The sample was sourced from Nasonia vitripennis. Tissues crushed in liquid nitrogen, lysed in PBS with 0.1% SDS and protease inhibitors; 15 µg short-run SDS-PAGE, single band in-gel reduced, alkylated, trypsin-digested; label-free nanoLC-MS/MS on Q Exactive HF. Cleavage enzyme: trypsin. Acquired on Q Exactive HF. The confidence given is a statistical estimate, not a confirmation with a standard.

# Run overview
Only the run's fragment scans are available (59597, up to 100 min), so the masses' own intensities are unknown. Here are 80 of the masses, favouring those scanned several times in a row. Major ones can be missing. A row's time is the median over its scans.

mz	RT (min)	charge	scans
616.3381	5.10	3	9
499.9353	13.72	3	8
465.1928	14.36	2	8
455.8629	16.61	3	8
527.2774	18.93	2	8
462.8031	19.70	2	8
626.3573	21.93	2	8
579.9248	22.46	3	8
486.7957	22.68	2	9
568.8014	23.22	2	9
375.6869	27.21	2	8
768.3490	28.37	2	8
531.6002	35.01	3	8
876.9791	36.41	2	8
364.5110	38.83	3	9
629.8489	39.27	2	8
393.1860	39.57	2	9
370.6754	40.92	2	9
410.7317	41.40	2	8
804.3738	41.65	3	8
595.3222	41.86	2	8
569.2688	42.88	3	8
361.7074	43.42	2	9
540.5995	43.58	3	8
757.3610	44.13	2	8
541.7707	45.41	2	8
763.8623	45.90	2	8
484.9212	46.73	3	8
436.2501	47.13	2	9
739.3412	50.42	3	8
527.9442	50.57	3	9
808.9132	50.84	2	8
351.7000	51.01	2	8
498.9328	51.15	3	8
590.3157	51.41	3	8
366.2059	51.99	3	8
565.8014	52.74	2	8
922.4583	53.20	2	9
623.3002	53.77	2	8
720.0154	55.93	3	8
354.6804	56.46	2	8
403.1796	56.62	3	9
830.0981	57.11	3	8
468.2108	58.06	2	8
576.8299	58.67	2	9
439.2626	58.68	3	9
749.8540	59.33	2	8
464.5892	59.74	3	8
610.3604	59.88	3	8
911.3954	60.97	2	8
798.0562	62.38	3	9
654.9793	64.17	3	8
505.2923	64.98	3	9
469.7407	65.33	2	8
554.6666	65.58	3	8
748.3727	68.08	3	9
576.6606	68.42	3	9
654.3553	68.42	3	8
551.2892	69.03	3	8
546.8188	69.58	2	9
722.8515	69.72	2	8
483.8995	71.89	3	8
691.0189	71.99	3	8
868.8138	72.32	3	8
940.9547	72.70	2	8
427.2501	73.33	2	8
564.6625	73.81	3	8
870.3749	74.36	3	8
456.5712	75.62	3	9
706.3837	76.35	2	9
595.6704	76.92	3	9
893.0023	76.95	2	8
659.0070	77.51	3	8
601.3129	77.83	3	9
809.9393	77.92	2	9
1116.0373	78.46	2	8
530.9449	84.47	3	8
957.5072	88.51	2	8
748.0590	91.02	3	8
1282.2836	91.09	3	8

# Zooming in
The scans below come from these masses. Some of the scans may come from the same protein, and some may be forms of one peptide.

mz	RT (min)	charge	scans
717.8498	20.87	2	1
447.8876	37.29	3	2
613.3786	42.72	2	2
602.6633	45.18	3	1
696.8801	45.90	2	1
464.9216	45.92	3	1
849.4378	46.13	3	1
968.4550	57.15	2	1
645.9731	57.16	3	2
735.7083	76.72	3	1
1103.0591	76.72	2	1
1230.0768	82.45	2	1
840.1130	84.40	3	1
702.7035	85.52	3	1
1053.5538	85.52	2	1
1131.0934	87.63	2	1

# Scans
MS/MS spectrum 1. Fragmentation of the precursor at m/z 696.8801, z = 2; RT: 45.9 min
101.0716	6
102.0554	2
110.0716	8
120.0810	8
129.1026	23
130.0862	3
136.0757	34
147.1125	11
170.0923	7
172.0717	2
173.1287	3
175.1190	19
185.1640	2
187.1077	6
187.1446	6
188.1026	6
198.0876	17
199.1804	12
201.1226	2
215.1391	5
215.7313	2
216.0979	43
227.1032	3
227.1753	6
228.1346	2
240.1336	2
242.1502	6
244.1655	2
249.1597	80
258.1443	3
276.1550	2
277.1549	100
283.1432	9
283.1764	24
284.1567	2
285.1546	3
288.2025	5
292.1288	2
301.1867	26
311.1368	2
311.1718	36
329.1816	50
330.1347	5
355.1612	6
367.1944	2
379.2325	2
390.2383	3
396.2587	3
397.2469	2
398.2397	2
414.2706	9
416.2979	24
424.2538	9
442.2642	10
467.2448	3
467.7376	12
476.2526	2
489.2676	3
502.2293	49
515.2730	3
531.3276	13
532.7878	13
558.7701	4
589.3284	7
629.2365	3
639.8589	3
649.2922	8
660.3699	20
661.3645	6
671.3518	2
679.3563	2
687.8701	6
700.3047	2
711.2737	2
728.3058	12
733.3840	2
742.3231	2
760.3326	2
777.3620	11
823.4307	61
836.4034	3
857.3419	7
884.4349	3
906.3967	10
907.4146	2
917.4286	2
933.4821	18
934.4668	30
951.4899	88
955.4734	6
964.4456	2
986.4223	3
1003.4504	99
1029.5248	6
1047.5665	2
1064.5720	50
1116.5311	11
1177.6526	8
Assigned peaks: 175.12 -> y1 +R, 288.20 -> y2 +L, 416.30 -> y3 +K, 531.33 -> y4 +D, 660.37 -> y5 +E, 823.43 -> y6 +Y, 951.49 -> y7 +Q, 476.25 -> y7++, 1064.57 -> y8 +I, 532.79 -> y8++, 1177.65 -> y9 +L, 589.33 -> y9++, 639.86 -> y10++ +T, 216.10 -> b3 +GGT, 329.18 -> b4 +L, 442.26 -> b5 +I, 733.38 -> b7 +QY, 933.48 -> y7-H2O, 934.47 -> y7-NH3, 467.24 -> y7-H2O++, 467.74 -> y7-NH3++, 1047.57 -> y8-NH3, 198.09 -> b3-H2O, 311.17 -> b4-H2O, 424.25 -> b5-H2O, 188.10 -> a3, 301.19 -> a4, 414.27 -> a5, 687.87 -> prec-H2O++, 187.14 -> int TL-CO, 199.18 -> int LI-CO, 215.14 -> int TL, 227.18 -> int LI, 242.15 -> int IQ, 292.13 -> int QY, 101.07 -> imm(Q), 102.06 -> imm(E), 136.08 -> imm(Y)
Candidates: {"GGTLIQYEDKLR": "very high"}
Likely also present: YLIPEQC[Carbamidomethyl]NVEK [z=2] - 147.11 -> y1, 276.16 -> y2, 277.15 -> b2, 390.24 -> b3, 489.27 -> y4, 906.40 -> y7, 1003.45 -> y8, 1116.53 -> y9

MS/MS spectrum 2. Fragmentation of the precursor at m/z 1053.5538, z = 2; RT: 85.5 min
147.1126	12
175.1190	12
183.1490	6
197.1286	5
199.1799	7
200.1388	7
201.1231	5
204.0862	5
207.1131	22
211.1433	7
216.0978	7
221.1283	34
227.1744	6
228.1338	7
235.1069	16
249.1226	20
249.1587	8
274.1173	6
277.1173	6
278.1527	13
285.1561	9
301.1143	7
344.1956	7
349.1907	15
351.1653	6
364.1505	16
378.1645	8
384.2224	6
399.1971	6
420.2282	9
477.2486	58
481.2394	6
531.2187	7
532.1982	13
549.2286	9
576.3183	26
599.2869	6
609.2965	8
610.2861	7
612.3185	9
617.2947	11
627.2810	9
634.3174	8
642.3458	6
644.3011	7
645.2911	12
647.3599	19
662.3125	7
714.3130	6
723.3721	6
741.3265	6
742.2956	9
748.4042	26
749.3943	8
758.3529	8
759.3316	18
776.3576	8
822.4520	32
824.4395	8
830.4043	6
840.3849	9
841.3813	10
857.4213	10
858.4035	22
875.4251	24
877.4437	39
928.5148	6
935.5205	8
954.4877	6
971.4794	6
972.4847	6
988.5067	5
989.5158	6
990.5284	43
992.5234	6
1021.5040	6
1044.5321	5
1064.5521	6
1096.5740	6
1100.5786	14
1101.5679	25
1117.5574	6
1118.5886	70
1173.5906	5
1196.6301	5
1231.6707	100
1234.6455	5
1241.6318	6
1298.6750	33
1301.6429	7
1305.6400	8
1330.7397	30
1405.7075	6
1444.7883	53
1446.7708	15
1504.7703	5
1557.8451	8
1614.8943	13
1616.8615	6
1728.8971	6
Assigned peaks: 147.11 -> y1 +K, 278.15 -> y2 +M, 349.19 -> y3 +A, 420.23 -> y4 +A, 477.25 -> y5 +G, 576.32 -> y6 +V, 647.36 -> y7 +A, 748.40 -> y8 +T, 877.44 -> y9 +E, 990.53 -> y10 +L, 1118.59 -> y11 +Q, 1231.67 -> y12 +I, 1330.74 -> y13 +V, 1444.79 -> y14 +N, 1557.85 -> y15 +L, 1614.89 -> y16 +G, 249.12 -> b2 +TF, 378.16 -> b3 +E, 549.23 -> b5 +NG, 662.31 -> b6 +L, 776.36 -> b7 +N, 875.43 -> b8 +V, 988.51 -> b9 +I, 1100.58 -> y11-H2O, 1101.57 -> y11-NH3, 531.22 -> b5-H2O, 532.20 -> b5-NH3, 644.30 -> b6-H2O, 645.29 -> b6-NH3, 758.35 -> b7-H2O, 759.33 -> b7-NH3, 857.42 -> b8-H2O, 858.40 -> b8-NH3, 971.48 -> b9-NH3, 221.13 -> a2, 634.32 -> a6, 1044.53 -> prec-H2O++, 200.14 -> int LN-CO, 228.13 -> int LN, 277.12 -> int FE, 285.16 -> int NGL, 301.11 -> int ENG, 384.22 -> int GLNV, 399.20 -> int NGLN, 972.48 -> b9-NH3 iso1, 989.52 -> b9 iso1
Candidates: {"TFENGLNVIQLETAVGAAMK": "very high"}

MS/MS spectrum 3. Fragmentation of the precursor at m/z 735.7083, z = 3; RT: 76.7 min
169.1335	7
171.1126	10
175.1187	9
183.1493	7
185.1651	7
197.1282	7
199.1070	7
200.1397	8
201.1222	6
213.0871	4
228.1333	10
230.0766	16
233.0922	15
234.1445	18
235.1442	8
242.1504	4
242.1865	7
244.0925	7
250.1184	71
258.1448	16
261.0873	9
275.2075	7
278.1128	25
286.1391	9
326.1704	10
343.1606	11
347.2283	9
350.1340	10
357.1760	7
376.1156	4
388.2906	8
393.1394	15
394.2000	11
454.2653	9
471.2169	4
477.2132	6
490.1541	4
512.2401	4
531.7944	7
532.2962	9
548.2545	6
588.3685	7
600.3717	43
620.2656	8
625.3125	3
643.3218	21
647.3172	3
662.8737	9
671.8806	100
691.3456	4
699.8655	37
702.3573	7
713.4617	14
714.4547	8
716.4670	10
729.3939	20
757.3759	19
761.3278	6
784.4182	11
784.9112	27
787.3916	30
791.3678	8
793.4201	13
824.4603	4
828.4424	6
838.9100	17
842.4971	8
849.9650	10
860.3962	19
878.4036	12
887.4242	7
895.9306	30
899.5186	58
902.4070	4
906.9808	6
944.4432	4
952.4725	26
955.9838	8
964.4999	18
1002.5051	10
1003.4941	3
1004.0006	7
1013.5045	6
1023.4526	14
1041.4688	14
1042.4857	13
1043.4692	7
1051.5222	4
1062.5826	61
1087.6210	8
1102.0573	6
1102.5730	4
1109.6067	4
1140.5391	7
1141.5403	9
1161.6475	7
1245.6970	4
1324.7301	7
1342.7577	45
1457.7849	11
Assigned peaks: 234.14 -> y2 +SK, 347.23 -> y3 +L, 588.37 -> y5 +QL, 716.47 -> y6 +K, 1245.70 -> y11, 1342.76 -> y12 +P, 671.88 -> y12++, 1457.78 -> y13 +D, 729.39 -> y13++, 793.42 -> y14++ +Q, 849.97 -> y15++ +L, 906.98 -> y16++ +N, 964.50 -> y17++ +D, 278.11 -> b2 +NY, 393.14 -> b3 +D, 620.27 -> b5 +NL, 662.87 -> y12-H2O++, 784.42 -> y14-H2O++, 784.91 -> y14-NH3++, 955.98 -> y17-NH3++, 261.09 -> b2-NH3, 376.12 -> b3-NH3, 490.15 -> b4-NH3, 250.12 -> a2, 343.16 -> int DNL, 357.18 -> int LQD, 471.22 -> int DNLQ
Candidates: {"NYDNLQDPGTEEIKQLLSK": "very high"}

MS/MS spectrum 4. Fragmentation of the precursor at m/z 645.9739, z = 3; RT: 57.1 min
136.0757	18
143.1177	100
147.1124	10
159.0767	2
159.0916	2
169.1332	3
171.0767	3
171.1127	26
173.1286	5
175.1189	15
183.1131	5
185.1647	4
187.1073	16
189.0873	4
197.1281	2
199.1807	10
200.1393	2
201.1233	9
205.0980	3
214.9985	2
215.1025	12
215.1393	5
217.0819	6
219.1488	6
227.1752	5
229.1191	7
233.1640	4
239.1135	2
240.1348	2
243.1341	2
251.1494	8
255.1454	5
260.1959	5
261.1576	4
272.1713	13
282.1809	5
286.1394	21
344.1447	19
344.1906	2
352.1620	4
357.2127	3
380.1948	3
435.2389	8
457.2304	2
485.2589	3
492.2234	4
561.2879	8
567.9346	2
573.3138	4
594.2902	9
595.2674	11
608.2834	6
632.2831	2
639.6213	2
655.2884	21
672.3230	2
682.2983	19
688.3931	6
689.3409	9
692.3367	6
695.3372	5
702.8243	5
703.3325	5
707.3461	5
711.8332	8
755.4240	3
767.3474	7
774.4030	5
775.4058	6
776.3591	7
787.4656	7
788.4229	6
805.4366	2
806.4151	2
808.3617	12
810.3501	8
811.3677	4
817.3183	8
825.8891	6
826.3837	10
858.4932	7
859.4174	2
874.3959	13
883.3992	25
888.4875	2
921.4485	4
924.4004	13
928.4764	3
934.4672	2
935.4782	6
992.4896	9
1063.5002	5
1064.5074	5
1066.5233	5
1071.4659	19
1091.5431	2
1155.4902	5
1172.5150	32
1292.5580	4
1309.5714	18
Assigned peaks: 175.12 -> y1 +R, 272.17 -> y2 +P, 435.24 -> y3 +Y, 595.27 -> y4 +C[Carbamidomethyl], 682.30 -> y5 +S, 810.35 -> y6 +Q, 924.40 -> y7 +N, 1071.47 -> y8 +F, 1172.52 -> y9 +T, 1309.57 -> y10 +H, 655.29 -> y10++, 711.83 -> y11++ +I, 776.36 -> y12++ +E, 825.89 -> y13++ +V, 883.40 -> y14++ +D, 171.11 -> b2 +GI, 286.14 -> b3 +D, 255.15 -> y2-NH3, 1155.49 -> y9-NH3, 1292.56 -> y10-NH3, 702.82 -> y11-H2O++, 767.35 -> y12-H2O++, 874.40 -> y14-H2O++, 143.12 -> a2, 187.11 -> int DV-CO, 201.12 -> int ID-CO, 215.10 -> int DV, 215.14 -> int EI-CO, 229.12 -> int ID, 239.11 -> int HT, 243.13 -> int EI, 251.15 -> int IH, 344.14 -> int DVE, 380.19 -> int EIH, 457.23 -> int IDVE, 136.08 -> imm(Y), 703.33 -> y11-H2O++ iso1, 826.38 -> y13++ iso1
Candidates: {"GIDVEIHTFNQSC[Carbamidomethyl]YPR": "very high"}

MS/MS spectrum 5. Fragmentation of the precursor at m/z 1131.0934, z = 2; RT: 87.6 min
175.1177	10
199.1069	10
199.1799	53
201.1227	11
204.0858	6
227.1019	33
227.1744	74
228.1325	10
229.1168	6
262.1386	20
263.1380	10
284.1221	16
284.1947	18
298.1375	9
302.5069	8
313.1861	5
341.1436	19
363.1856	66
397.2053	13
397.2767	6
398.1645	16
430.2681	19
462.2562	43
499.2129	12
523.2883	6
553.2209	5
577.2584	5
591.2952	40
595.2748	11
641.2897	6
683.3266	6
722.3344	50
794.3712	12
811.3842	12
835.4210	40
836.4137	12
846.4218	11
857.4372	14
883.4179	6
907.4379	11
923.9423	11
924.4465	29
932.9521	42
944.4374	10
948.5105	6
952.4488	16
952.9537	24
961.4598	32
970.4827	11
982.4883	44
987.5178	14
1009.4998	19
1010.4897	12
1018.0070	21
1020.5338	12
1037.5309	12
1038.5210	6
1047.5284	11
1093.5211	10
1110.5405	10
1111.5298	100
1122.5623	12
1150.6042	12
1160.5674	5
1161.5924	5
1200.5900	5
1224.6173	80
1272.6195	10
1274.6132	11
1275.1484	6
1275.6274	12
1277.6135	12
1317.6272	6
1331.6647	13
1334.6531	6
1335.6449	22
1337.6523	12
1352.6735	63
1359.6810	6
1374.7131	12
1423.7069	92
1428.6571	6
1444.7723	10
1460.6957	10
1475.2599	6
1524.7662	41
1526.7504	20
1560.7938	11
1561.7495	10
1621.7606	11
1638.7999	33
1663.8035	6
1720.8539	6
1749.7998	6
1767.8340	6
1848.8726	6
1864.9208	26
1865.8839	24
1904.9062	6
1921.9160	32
Assigned peaks: 262.14 -> y2 +DK, 363.19 -> y3 +T, 462.26 -> y4 +V, 591.30 -> y5 +E, 722.33 -> y6 +M, 835.42 -> y7 +L, 982.49 -> y8 +F, 1111.53 -> y9 +E, 1224.62 -> y10 +I, 1352.67 -> y11 +Q, 1423.71 -> y12 +A, 1524.77 -> y13 +T, 1638.80 -> y14 +N, 1767.83 -> y15 +E, 932.95 -> y16++ +P, 1921.92 -> y17 +G, 961.46 -> y17++, 1018.01 -> y18++ +L, 227.17 -> b2 +LL, 397.28 -> b4 +LG, 1093.52 -> y9-H2O, 1334.65 -> y11-H2O, 1335.64 -> y11-NH3, 1621.76 -> y14-NH3, 811.38 -> y14-NH3++, 923.94 -> y16-H2O++, 924.45 -> y16-NH3++, 1904.91 -> y17-NH3, 952.45 -> y17-H2O++, 952.95 -> y17-NH3++, 1009.50 -> y18-NH3++, 1020.53 -> b10-NH3, 199.18 -> a2, 1122.56 -> prec-NH3++, 199.11 -> int PE-CO, 201.12 -> int VT, 227.10 -> int PE, 229.12 -> int EV, 284.12 -> int GPE, 284.19 -> int LLG, 313.19 -> int AQI, 341.14 -> int PEN, 397.21 -> int LGPE, 398.16 -> int GPEN, 641.29 -> int PENTAQ
Candidates: {"LLLGPENTAQIEFLMEVTDK": "very high"}

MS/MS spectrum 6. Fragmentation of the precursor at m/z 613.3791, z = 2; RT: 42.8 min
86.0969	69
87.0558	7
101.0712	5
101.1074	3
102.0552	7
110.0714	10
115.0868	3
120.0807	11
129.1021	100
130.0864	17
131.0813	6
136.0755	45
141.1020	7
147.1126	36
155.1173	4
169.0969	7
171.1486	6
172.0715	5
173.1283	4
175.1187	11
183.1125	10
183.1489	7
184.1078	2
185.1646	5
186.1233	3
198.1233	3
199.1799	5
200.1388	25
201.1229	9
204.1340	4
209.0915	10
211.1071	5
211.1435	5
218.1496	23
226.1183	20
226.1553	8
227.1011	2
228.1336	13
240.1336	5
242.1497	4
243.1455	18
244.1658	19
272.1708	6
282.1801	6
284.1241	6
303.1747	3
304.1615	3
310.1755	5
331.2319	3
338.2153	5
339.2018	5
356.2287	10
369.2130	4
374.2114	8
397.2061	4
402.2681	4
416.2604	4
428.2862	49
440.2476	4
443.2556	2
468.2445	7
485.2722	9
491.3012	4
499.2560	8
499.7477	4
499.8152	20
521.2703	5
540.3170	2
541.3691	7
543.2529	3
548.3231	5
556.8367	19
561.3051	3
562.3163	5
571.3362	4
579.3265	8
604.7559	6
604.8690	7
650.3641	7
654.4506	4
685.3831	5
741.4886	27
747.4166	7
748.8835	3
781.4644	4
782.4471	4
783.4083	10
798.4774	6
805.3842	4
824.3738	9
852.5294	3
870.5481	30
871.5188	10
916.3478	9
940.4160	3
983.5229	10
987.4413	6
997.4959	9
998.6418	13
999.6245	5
Assigned peaks: 147.11 -> y1 +K, 218.15 -> y2 +A, 331.23 -> y3 +I, 428.29 -> y4 +P, 541.37 -> y5 +L, 654.45 -> y6 +L, 741.49 -> y7 +S, 499.82 -> y9++ +KE, 556.84 -> y10++ +N, 228.13 -> b2 +IN, 356.23 -> b3 +K, 485.27 -> b4 +E, 685.38 -> b6 +SL, 798.48 -> b7 +L, 129.10 -> y1-H2O, 130.09 -> y1-NH3, 201.12 -> y2-NH3, 852.53 -> y8-H2O, 491.30 -> y9-NH3++, 548.32 -> y10-NH3++, 211.11 -> b2-NH3, 338.22 -> b3-H2O, 339.20 -> b3-NH3, 468.24 -> b4-NH3, 200.14 -> a2, 604.87 -> prec-NH3++, 183.15 -> int LP-CO, 211.14 -> int LP, 243.15 -> int NK, 282.18 -> int PIA, 86.10 -> imm(L/I), 87.06 -> imm(N), 101.11 -> imm(K), 102.06 -> imm(E)
Candidates: {"INKESLLPIAK": "very high"}

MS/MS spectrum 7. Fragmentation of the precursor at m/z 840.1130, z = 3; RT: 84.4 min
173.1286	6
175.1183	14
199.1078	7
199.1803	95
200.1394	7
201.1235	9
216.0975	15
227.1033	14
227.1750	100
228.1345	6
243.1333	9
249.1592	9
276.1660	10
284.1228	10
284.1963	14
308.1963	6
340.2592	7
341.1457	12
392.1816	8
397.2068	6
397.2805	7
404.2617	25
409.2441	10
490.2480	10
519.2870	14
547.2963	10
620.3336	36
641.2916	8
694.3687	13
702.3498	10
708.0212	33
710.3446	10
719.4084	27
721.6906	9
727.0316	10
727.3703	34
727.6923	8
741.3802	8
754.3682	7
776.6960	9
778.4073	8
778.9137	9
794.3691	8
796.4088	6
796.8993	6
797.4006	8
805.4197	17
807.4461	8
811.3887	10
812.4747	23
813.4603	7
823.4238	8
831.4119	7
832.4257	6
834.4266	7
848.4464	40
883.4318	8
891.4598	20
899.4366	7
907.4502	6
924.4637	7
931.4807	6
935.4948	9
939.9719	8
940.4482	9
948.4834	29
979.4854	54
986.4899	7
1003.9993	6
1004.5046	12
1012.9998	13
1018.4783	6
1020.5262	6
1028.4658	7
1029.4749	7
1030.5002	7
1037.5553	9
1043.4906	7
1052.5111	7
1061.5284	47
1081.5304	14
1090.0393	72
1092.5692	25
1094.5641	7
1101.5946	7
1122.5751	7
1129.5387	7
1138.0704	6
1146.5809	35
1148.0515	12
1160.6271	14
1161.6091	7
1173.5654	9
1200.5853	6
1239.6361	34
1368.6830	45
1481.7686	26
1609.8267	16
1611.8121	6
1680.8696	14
Compared with scan 5, this peptide measures about 257.14 Da heavier. The peaks in common include that scan's b2 and b4. Moved by the same mass: scan 5's y2 to 519.29 (y4 here), y3 to 620.33 (y5 here), y4 to 719.41 (y6 here), y5 to 848.45 (y7 here), y6 to 979.49 (y8 here).
Assigned peaks: 175.12 -> y1 +R, 276.17 -> y2 +T, 404.26 -> y3 +K, 519.29 -> y4 +D, 620.33 -> y5 +T, 719.41 -> y6 +V, 848.45 -> y7 +E, 979.49 -> y8 +M, 490.25 -> y8++, 1092.57 -> y9 +L, 1239.64 -> y10 +F, 1368.68 -> y11 +E, 1481.77 -> y12 +I, 741.38 -> y12++, 1609.83 -> y13 +Q, 805.42 -> y13++, 1680.87 -> y14 +A, 891.46 -> y15++ +T, 948.48 -> y16++ +N, 1013.00 -> y17++ +E, 1061.53 -> y18++ +P, 1090.04 -> y19++ +G, 727.03 -> y19+++, 1146.58 -> y20++ +L, 227.18 -> b2 +LL, 340.26 -> b3 +L, 397.28 -> b4 +G, 1037.56 -> b10, 831.41 -> y7-NH3, 796.41 -> y13-H2O++, 796.90 -> y13-NH3++, 832.43 -> y14-NH3++, 939.97 -> y16-NH3++, 1004.00 -> y17-H2O++, 1052.51 -> y18-H2O++, 1081.53 -> y19-NH3++, 1138.07 -> y20-NH3++, 1020.53 -> b10-NH3, 199.18 -> a2, 834.43 -> prec-NH3+++, 173.13 -> int VT-CO, 199.11 -> int PE-CO, 201.12 -> int VT, 216.10 -> int NT, 227.10 -> int PE, 243.13 -> int IE, 284.12 -> int GPE, 284.20 -> int LLG, 341.15 -> int PEN, 397.21 -> int LGPE, 641.29 -> int PENTAQ, 797.40 -> y13-NH3++ iso1, 1004.50 -> y17-H2O++ iso1
Candidates: {"LLLGPENTAQIEFLMEVTDKTR": "very high"}

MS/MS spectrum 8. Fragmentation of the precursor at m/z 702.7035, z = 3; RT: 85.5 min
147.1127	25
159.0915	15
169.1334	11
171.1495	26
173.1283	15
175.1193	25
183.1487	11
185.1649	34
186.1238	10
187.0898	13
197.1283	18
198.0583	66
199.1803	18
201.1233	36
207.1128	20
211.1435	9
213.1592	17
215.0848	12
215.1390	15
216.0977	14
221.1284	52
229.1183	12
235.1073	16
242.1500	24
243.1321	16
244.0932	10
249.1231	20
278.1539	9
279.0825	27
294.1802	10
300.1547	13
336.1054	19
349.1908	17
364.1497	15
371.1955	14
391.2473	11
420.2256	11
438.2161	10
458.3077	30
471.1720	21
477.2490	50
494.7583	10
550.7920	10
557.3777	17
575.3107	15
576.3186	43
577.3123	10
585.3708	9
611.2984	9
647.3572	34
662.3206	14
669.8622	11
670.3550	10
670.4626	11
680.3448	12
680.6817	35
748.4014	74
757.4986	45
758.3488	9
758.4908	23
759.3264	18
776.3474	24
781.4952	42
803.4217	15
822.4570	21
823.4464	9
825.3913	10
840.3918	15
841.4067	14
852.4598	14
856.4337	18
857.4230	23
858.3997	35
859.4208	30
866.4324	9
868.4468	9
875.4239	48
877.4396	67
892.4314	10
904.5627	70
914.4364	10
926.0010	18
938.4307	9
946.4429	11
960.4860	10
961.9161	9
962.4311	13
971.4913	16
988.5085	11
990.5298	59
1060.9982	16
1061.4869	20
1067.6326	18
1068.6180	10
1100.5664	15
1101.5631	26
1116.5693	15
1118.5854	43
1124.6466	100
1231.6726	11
The same neutral mass as scan 2, in a different charge state and at about the same time. The peaks in common include scan 2's y5, y6, y7, y8, y9, y10, y11 and y12.
Assigned peaks: 147.11 -> y1 +K, 278.15 -> y2 +M, 349.19 -> y3 +A, 420.23 -> y4 +A, 477.25 -> y5 +G, 576.32 -> y6 +V, 647.36 -> y7 +A, 748.40 -> y8 +T, 877.44 -> y9 +E, 990.53 -> y10 +L, 1118.59 -> y11 +Q, 1231.67 -> y12 +I, 249.12 -> b2 +TF, 662.32 -> b6, 875.42 -> b8 +NV, 988.51 -> b9 +I, 1116.57 -> b10 +Q, 1100.57 -> y11-H2O, 1101.56 -> y11-NH3, 550.79 -> y11-H2O++, 758.35 -> b7-H2O, 759.33 -> b7-NH3, 857.42 -> b8-H2O, 858.40 -> b8-NH3, 971.49 -> b9-NH3, 221.13 -> a2, 371.20 -> int QLE
Candidates: {"TFENGLNVIQLETAVGAAMK": "very high"}

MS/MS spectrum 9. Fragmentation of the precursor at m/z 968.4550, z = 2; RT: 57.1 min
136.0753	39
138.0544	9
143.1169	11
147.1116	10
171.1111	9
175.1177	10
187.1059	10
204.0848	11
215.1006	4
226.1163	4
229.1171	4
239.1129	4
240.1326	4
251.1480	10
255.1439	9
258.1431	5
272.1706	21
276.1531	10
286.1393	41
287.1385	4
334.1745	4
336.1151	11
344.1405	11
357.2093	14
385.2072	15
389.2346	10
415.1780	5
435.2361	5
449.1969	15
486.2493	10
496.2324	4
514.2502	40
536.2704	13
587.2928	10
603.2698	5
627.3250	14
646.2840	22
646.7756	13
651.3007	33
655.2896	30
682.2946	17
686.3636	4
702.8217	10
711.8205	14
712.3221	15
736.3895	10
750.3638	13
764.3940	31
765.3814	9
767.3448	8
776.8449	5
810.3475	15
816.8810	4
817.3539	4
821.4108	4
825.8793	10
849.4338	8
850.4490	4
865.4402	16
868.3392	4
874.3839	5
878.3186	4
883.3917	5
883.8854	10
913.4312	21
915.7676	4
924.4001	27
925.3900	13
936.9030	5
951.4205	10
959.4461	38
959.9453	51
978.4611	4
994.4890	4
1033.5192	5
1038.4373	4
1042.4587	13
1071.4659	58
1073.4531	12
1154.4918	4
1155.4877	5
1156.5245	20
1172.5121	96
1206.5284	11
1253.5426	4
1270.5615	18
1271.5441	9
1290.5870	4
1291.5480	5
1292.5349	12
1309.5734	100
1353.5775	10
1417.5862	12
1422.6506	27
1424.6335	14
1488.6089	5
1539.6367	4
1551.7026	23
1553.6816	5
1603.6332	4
The same neutral mass as scan 4, at another charge and at about the same time. The peaks in common include that scan's y7, y8, y9, y10, y10++, y11++, y13++ and y14++.
Assigned peaks: 175.12 -> y1 +R, 272.17 -> y2 +P, 435.24 -> y3 +Y, 682.29 -> y5 +SC[Carbamidomethyl], 810.35 -> y6 +Q, 924.40 -> y7 +N, 1071.47 -> y8 +F, 1172.51 -> y9 +T, 1309.57 -> y10 +H, 655.29 -> y10++, 1422.65 -> y11 +I, 711.82 -> y11++, 1551.70 -> y12 +E, 825.88 -> y13++ +V, 883.39 -> y14++ +D, 171.11 -> b2 +GI, 286.14 -> b3 +D, 385.21 -> b4 +V, 514.25 -> b5 +E, 627.33 -> b6 +I, 764.39 -> b7 +H, 865.44 -> b8 +T, 255.14 -> y2-NH3, 1154.49 -> y9-H2O, 1155.49 -> y9-NH3, 1291.55 -> y10-H2O, 1292.53 -> y10-NH3, 646.28 -> y10-H2O++, 646.78 -> y10-NH3++, 702.82 -> y11-H2O++, 767.34 -> y12-H2O++, 816.88 -> y13-H2O++, 874.38 -> y14-H2O++, 496.23 -> b5-H2O, 994.49 -> b9-H2O, 143.12 -> a2, 258.14 -> a3, 357.21 -> a4, 959.45 -> prec-H2O++, 959.95 -> prec-NH3++, 187.11 -> int DV-CO, 215.10 -> int DV, 229.12 -> int ID, 239.11 -> int HT, 251.15 -> int IH, 136.08 -> imm(Y), 712.32 -> y11++ iso1, 883.89 -> y14++ iso1
Candidates: {"GIDVEIHTFNQSC[Carbamidomethyl]YPR": "very high"}

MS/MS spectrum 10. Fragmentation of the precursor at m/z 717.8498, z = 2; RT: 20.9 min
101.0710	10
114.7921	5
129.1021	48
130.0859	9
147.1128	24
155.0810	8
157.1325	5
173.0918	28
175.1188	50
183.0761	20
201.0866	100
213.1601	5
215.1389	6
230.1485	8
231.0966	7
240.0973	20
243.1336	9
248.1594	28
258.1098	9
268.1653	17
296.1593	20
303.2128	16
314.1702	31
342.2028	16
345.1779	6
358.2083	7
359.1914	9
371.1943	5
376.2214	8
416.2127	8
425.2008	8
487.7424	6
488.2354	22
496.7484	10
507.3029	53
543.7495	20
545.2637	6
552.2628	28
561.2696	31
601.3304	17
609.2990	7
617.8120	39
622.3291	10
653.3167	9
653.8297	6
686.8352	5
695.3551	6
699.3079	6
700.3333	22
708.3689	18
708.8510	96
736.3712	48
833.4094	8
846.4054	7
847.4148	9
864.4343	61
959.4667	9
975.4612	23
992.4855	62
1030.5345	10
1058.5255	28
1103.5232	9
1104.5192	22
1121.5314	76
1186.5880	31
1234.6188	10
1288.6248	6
Assigned peaks: 175.12 -> y1 +R, 303.21 -> y2 +K, 507.30 -> y4 +GF, 622.33 -> y5 +D, 736.37 -> y6 +N, 864.43 -> y7 +Q, 992.49 -> y8 +Q, 496.75 -> y8++, 1121.53 -> y9 +E, 561.27 -> y9++, 1234.62 -> y10 +I, 617.81 -> y10++, 201.09 -> b2 +EA, 314.17 -> b3 +I, 975.46 -> y8-NH3, 487.74 -> y8-H2O++, 488.24 -> y8-NH3++, 1103.52 -> y9-H2O, 552.26 -> y9-H2O++, 609.30 -> y10-NH3++, 1288.62 -> y11-NH3, 183.08 -> b2-H2O, 296.16 -> b3-H2O, 425.20 -> b4-H2O, 173.09 -> a2, 708.85 -> prec-H2O++, 215.14 -> int IE-CO, 240.10 -> int EQ-H2O, 243.13 -> int IE, 258.11 -> int EQ, 371.19 -> int IEQ, 101.07 -> imm(Q)
Candidates: {"EAIEQQNDGFKR": "very high"}

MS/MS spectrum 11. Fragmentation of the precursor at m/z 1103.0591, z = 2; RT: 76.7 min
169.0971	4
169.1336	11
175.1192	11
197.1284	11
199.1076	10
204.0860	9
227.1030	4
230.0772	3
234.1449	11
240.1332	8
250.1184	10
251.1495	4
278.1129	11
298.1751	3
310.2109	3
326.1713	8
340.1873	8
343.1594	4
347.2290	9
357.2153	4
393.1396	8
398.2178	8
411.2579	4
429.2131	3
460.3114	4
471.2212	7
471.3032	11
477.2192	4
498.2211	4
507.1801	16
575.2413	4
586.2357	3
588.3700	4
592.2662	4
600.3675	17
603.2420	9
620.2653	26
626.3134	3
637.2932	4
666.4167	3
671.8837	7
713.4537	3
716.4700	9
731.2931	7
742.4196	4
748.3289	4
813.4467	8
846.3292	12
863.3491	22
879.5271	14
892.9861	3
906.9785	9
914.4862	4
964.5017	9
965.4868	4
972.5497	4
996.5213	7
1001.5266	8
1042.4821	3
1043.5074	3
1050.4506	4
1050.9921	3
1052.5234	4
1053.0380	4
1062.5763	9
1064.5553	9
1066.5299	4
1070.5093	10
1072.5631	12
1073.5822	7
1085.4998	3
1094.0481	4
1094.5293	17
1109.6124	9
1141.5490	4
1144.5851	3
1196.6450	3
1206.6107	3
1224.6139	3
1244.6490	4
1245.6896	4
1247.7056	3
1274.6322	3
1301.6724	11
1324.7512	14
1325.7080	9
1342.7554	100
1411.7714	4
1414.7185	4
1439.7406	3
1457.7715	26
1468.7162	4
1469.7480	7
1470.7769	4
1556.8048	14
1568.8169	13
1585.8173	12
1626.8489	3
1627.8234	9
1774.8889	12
Same neutral mass as scan 3, at another charge and at about the same time. Shared peaks include scan 3's y5, y6, y11, y12, y12++, y13, y16++ and y17++.
Assigned peaks: 234.14 -> y2 +SK, 347.23 -> y3 +L, 460.31 -> y4 +L, 588.37 -> y5 +Q, 716.47 -> y6 +K, 1245.69 -> y11, 1342.76 -> y12 +P, 671.88 -> y12++, 1457.77 -> y13 +D, 1585.82 -> y14 +Q, 906.98 -> y16++ +NL, 964.50 -> y17++ +D, 278.11 -> b2 +NY, 393.14 -> b3 +D, 507.18 -> b4 +N, 620.27 -> b5 +L, 748.33 -> b6 +Q, 863.35 -> b7 +D, 1324.75 -> y12-H2O, 1325.71 -> y12-NH3, 1568.82 -> y14-NH3, 603.24 -> b5-NH3, 731.29 -> b6-NH3, 846.33 -> b7-NH3, 250.12 -> a2, 1094.05 -> prec-H2O++, 1094.53 -> prec-NH3++, 230.08 -> int DN, 343.16 -> int DNL, 471.22 -> int DNLQ
Candidates: {"NYDNLQDPGTEEIKQLLSK": "very high"}

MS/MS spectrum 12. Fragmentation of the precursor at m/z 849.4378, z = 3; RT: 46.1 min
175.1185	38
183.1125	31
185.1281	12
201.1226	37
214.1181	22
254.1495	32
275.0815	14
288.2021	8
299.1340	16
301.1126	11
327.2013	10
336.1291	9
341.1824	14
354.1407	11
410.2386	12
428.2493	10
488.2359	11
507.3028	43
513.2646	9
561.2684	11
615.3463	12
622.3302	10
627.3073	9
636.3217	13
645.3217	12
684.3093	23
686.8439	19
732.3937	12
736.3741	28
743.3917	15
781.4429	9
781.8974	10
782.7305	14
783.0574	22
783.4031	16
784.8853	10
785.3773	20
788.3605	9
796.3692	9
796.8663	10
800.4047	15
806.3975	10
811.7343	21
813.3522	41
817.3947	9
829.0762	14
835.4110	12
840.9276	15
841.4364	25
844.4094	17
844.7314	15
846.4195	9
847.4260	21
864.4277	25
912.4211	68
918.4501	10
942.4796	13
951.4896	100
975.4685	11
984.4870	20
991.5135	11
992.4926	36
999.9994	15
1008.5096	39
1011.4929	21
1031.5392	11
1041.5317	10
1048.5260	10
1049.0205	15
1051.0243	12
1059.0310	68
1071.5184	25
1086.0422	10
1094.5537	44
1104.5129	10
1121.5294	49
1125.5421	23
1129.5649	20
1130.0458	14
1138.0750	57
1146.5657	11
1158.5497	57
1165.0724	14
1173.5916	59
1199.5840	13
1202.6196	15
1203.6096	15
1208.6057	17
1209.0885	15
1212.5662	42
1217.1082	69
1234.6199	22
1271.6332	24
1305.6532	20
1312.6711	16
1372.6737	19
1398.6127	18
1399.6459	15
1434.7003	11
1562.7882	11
Compared with scan 10, this peptide measures about 1111.61 Da heavier. Recurring here: scan 10's y4, y5, y6, y7, y8, y9, y9++ and y10. Moved by the same mass, divided by the ion's charge: that scan's b2 to 1312.67 (b13 here), y10++ to 1173.59 (y21++ here).
Assigned peaks: 175.12 -> y1 +R, 507.30 -> y4 +GFK, 622.33 -> y5 +D, 736.37 -> y6 +N, 864.43 -> y7 +Q, 992.49 -> y8 +Q, 1121.53 -> y9 +E, 561.27 -> y9++, 1234.62 -> y10 +I, 1305.65 -> y11 +A, 1434.70 -> y12 +E, 1562.79 -> y13 +K, 781.90 -> y13++, 846.42 -> y14++ +E, 951.49 -> y16++ +PL, 1008.51 -> y17++ +N, 1059.03 -> y18++ +T, 1094.55 -> y19++ +A, 1138.08 -> y20++ +S, 1173.59 -> y21++ +A, 782.73 -> y21+++, 1217.11 -> y22++ +S, 811.73 -> y22+++, 201.12 -> b2 +IS, 645.32 -> b7, 984.49 -> b10 +PLE, 1312.67 -> b13 +KEA, 1049.02 -> b20++, 975.47 -> y8-NH3, 488.24 -> y8-NH3++, 1104.51 -> y9-NH3, 942.48 -> y16-H2O++, 1000.00 -> y17-NH3++, 1086.04 -> y19-NH3++, 1129.56 -> y20-NH3++, 1165.07 -> y21-NH3++, 1208.61 -> y22-NH3++, 183.11 -> b2-H2O, 254.15 -> b3-H2O, 341.18 -> b4-H2O, 513.26 -> b6-H2O, 627.31 -> b7-H2O, 1011.49 -> b19-H2O++
Candidates: {"ISASATNPLEKEAIEQQNDGFKR": "high"}
Likely also present: ALNGESNVVEC[Carbamidomethyl]SYVR [z=2] - 185.13 -> b2, 684.31 -> y5, 785.38 -> b8, 813.35 -> y6, 912.42 -> y7, 1125.54 -> y9, 1212.57 -> y10

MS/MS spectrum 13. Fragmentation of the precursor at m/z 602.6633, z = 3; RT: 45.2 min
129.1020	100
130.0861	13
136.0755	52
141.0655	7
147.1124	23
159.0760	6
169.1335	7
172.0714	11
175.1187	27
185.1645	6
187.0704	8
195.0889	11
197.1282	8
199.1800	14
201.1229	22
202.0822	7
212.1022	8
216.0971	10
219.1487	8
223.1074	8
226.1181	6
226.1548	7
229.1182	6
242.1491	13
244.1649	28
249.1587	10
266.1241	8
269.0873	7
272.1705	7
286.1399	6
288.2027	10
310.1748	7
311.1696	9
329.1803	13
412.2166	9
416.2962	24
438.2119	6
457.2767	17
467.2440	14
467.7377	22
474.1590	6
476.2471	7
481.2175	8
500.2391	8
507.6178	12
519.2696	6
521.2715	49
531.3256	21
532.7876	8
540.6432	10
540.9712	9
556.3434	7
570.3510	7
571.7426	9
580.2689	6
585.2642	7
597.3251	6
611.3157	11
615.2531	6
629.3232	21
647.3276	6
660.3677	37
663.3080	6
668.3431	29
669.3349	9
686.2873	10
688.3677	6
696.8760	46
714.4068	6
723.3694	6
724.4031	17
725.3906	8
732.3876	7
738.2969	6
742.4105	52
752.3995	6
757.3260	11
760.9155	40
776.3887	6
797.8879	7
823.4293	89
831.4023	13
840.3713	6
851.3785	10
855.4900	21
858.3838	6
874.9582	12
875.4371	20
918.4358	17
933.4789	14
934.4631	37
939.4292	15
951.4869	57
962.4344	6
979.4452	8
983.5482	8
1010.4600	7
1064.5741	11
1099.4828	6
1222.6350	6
Compared with scan 1, this peptide measures about 413.22 Da heavier. The peaks in common include scan 1's y3, y4, y5, y6, y7, y7++, y8 and y8++. Moved by the same mass: that scan's b3 to 629.32 (b7 here), b4 to 742.41 (b8 here), b5 to 855.49 (b9 here).
Assigned peaks: 175.12 -> y1 +R, 288.20 -> y2 +L, 416.30 -> y3 +K, 531.33 -> y4 +D, 660.37 -> y5 +E, 823.43 -> y6 +Y, 412.22 -> y6++, 951.49 -> y7 +Q, 476.25 -> y7++, 1064.57 -> y8 +I, 532.79 -> y8++, 696.88 -> y12++, 760.92 -> y13++ +K, 507.62 -> y13+++, 540.64 -> y14+++ +V, 187.07 -> b2 +AD, 286.14 -> b3 +V, 629.32 -> b7, 742.41 -> b8 +L, 855.49 -> b9 +I, 983.55 -> b10 +Q, 933.48 -> y7-H2O, 934.46 -> y7-NH3, 467.24 -> y7-H2O++, 467.74 -> y7-NH3++, 688.37 -> y12-NH3++, 611.32 -> b7-H2O, 724.40 -> b8-H2O, 159.08 -> a2, 216.10 -> int GGT, 242.15 -> int IQ, 329.18 -> int GGTL, 136.08 -> imm(Y)
Candidates: {"ADVKGGTLIQYEDKLR": "very high"}

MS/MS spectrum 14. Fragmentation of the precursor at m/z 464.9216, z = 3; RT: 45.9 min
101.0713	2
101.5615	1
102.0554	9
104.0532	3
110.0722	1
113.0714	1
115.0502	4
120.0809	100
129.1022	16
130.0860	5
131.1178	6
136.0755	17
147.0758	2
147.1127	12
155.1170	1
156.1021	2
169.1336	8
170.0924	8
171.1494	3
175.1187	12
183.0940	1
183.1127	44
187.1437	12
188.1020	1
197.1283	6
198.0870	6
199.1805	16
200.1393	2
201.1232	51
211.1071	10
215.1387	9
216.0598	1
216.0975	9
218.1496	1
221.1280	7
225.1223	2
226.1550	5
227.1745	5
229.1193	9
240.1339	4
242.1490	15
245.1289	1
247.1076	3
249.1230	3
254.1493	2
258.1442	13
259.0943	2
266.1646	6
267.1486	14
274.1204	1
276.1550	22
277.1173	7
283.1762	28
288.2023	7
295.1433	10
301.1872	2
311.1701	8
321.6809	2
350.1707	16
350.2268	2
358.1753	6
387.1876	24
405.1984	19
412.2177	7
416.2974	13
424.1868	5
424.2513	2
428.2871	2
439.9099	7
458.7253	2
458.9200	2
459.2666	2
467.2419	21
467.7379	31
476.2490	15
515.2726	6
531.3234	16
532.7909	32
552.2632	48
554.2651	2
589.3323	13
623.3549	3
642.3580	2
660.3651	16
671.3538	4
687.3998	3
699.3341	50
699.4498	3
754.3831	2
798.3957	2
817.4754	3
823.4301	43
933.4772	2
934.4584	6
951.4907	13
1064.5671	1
Same neutral mass as scan 1, at another charge and at about the same time. Recurring here: that scan's y4, y5, y6, y7, y7++, y8, y8++ and y9++.
Assigned peaks: 175.12 -> y1 +R, 288.20 -> y2 +L, 416.30 -> y3 +K, 531.32 -> y4 +D, 266.16 -> y4++, 660.37 -> y5 +E, 823.43 -> y6 +Y, 412.22 -> y6++, 951.49 -> y7 +Q, 476.25 -> y7++, 1064.57 -> y8 +I, 532.79 -> y8++, 589.33 -> y9++ +L, 115.05 -> b2 +GG, 216.10 -> b3 +T, 200.14 -> y3-NH3++, 642.36 -> y5-H2O, 321.68 -> y5-H2O++, 933.48 -> y7-H2O, 934.46 -> y7-NH3, 467.24 -> y7-H2O++, 467.74 -> y7-NH3++, 198.09 -> b3-H2O, 311.17 -> b4-H2O, 424.25 -> b5-H2O, 188.10 -> a3, 458.92 -> prec-H2O+++, 101.07 -> imm(Q), 102.06 -> imm(E), 136.08 -> imm(Y)
Candidates: {"GGTLIQYEDKLR": "very high"}

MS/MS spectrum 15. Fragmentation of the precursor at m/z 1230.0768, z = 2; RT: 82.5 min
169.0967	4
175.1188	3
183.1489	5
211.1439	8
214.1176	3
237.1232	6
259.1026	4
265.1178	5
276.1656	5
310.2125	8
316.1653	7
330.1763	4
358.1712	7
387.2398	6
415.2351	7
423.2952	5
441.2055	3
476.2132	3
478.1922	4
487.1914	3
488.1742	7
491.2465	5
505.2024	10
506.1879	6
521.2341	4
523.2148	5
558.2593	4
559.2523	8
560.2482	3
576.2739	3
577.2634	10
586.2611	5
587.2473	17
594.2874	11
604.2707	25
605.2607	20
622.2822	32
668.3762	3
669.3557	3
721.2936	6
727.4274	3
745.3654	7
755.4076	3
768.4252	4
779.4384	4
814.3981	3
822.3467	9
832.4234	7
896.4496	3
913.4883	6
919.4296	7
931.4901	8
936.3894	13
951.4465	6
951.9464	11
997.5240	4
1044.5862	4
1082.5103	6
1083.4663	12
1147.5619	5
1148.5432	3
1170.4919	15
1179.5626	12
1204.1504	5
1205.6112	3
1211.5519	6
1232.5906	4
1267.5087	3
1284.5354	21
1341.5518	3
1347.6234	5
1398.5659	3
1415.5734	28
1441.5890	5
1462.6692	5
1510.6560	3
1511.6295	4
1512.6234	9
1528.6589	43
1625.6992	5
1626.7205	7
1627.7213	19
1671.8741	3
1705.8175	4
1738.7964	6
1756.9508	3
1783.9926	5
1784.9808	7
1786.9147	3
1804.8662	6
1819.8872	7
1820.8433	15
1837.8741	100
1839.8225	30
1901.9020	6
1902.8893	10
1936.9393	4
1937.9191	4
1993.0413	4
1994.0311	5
Assigned peaks: 491.25 -> y4, 721.29 -> y6 +DD, 822.35 -> y7 +T, 936.39 -> y8 +N, 1083.47 -> y9 +F, 1170.49 -> y10 +S, 1284.54 -> y11 +N, 1415.57 -> y12 +M, 1528.66 -> y13 +L, 1627.72 -> y14 +V, 1837.87 -> y16 +PL, 919.43 -> y16++, 1936.94 -> y17 +V, 1179.56 -> y21++, 265.12 -> b2 +TY, 523.21 -> b5 +GSN, 622.28 -> b6 +V, 832.42 -> b8 +PL, 931.49 -> b9 +V, 1044.59 -> b10 +L, 1267.51 -> y11-NH3, 1398.57 -> y12-NH3, 1510.66 -> y13-H2O, 1511.63 -> y13-NH3, 1820.84 -> y16-NH3, 505.20 -> b5-H2O, 506.19 -> b5-NH3, 604.27 -> b6-H2O, 605.26 -> b6-NH3, 814.40 -> b8-H2O, 913.49 -> b9-H2O, 237.12 -> a2, 594.29 -> a6, 183.15 -> int PL-CO, 211.14 -> int PL, 214.12 -> int NV, 259.10 -> int GSN, 310.21 -> int VPL, 358.17 -> int GSNV, 423.30 -> int PLVL, 478.19 -> int FNTD, 668.38 -> int PLVLMN
Candidates: {"TYGSNVPLVLMNSFNTDDDTQK": "very high"}

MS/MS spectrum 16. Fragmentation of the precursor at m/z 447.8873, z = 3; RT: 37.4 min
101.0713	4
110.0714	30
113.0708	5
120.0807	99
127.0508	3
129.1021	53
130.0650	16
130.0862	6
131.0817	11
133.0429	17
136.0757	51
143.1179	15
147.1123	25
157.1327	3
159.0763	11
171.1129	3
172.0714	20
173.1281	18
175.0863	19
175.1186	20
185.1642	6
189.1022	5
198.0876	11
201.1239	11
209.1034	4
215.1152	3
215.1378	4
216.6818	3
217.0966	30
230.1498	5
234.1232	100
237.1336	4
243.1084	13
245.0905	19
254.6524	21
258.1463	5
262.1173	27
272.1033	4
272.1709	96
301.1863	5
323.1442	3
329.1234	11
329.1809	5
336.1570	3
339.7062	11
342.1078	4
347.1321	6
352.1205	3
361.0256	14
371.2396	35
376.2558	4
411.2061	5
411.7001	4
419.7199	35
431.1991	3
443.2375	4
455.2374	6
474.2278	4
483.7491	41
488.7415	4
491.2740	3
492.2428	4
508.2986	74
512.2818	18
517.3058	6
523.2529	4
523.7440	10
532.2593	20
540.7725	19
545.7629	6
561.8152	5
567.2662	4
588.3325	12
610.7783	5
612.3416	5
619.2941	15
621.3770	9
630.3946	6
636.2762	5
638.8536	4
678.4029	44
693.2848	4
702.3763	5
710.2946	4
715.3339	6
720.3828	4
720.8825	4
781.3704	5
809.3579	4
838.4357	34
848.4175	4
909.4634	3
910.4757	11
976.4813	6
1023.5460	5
Assigned peaks: 175.12 -> y1 +R, 272.17 -> y2 +P, 371.24 -> y3 +V, 508.30 -> y4 +H, 254.65 -> y4++, 621.38 -> y5 +I, 678.40 -> y6 +G, 339.71 -> y6++, 838.44 -> y7 +C[Carbamidomethyl], 419.72 -> y7++, 909.46 -> y8 +A, 455.24 -> y8++, 483.75 -> y9++ +G, 540.77 -> y10++ +N, 262.12 -> b2 +NF, 491.27 -> y4-NH3, 411.21 -> y7-NH3++, 532.26 -> y10-NH3++, 245.09 -> b2-NH3, 234.12 -> a2, 143.12 -> int GI-CO, 171.11 -> int GI, 172.07 -> int NG, 237.13 -> int HV, 243.11 -> int NGA, 110.07 -> imm(H), 120.08 -> imm(F), 133.04 -> imm(C(cam))
Candidates: {"NFNGAC[Carbamidomethyl]GIHVPR": "very high"}

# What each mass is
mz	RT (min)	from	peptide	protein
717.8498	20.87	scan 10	EAIEQQNDGFKR	UTP--glucose-1-phosphate uridylyltransferase (A0A7M7GF71)
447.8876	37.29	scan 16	NFNGAC[Carbamidomethyl]GIHVPR	UTP--glucose-1-phosphate uridylyltransferase (A0A7M7GF71)
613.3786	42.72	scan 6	INKESLLPIAK	UTP--glucose-1-phosphate uridylyltransferase (A0A7M7GF71)
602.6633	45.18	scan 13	ADVKGGTLIQYEDKLR	UTP--glucose-1-phosphate uridylyltransferase (A0A7M7GF71)
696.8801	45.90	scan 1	GGTLIQYEDKLR	UTP--glucose-1-phosphate uridylyltransferase (A0A7M7GF71)
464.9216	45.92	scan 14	GGTLIQYEDKLR	UTP--glucose-1-phosphate uridylyltransferase (A0A7M7GF71)
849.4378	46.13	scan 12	ISASATNPLEKEAIEQQNDGFKR	UTP--glucose-1-phosphate uridylyltransferase (A0A7M7GF71)
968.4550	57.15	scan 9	GIDVEIHTFNQSC[Carbamidomethyl]YPR	UTP--glucose-1-phosphate uridylyltransferase (A0A7M7GF71)
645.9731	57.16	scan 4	GIDVEIHTFNQSC[Carbamidomethyl]YPR	UTP--glucose-1-phosphate uridylyltransferase (A0A7M7GF71)
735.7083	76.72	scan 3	NYDNLQDPGTEEIKQLLSK	UTP--glucose-1-phosphate uridylyltransferase (A0A7M7GF71)
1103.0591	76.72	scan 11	NYDNLQDPGTEEIKQLLSK	UTP--glucose-1-phosphate uridylyltransferase (A0A7M7GF71)
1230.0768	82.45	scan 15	TYGSNVPLVLMNSFNTDDDTQK	UTP--glucose-1-phosphate uridylyltransferase (A0A7M7GF71)
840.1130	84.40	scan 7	LLLGPENTAQIEFLMEVTDKTR	UTP--glucose-1-phosphate uridylyltransferase (A0A7M7GF71)
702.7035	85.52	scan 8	TFENGLNVIQLETAVGAAMK	UTP--glucose-1-phosphate uridylyltransferase (A0A7M7GF71)
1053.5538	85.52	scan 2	TFENGLNVIQLETAVGAAMK	UTP--glucose-1-phosphate uridylyltransferase (A0A7M7GF71)
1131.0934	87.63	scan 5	LLLGPENTAQIEFLMEVTDK	UTP--glucose-1-phosphate uridylyltransferase (A0A7M7GF71)

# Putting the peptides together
- Scans 1, 2, 3, 4, 5, 6, 7, 8, 9, 10, 11, 12, 13, 14, 15 and 16: 12 peptides of UTP--glucose-1-phosphate uridylyltransferase (100122586, A0A7M7GF71). These scans cover residues 42-64, 92-110, 155-176, 183-209, 268-305 and 360-391 of its 511 residues.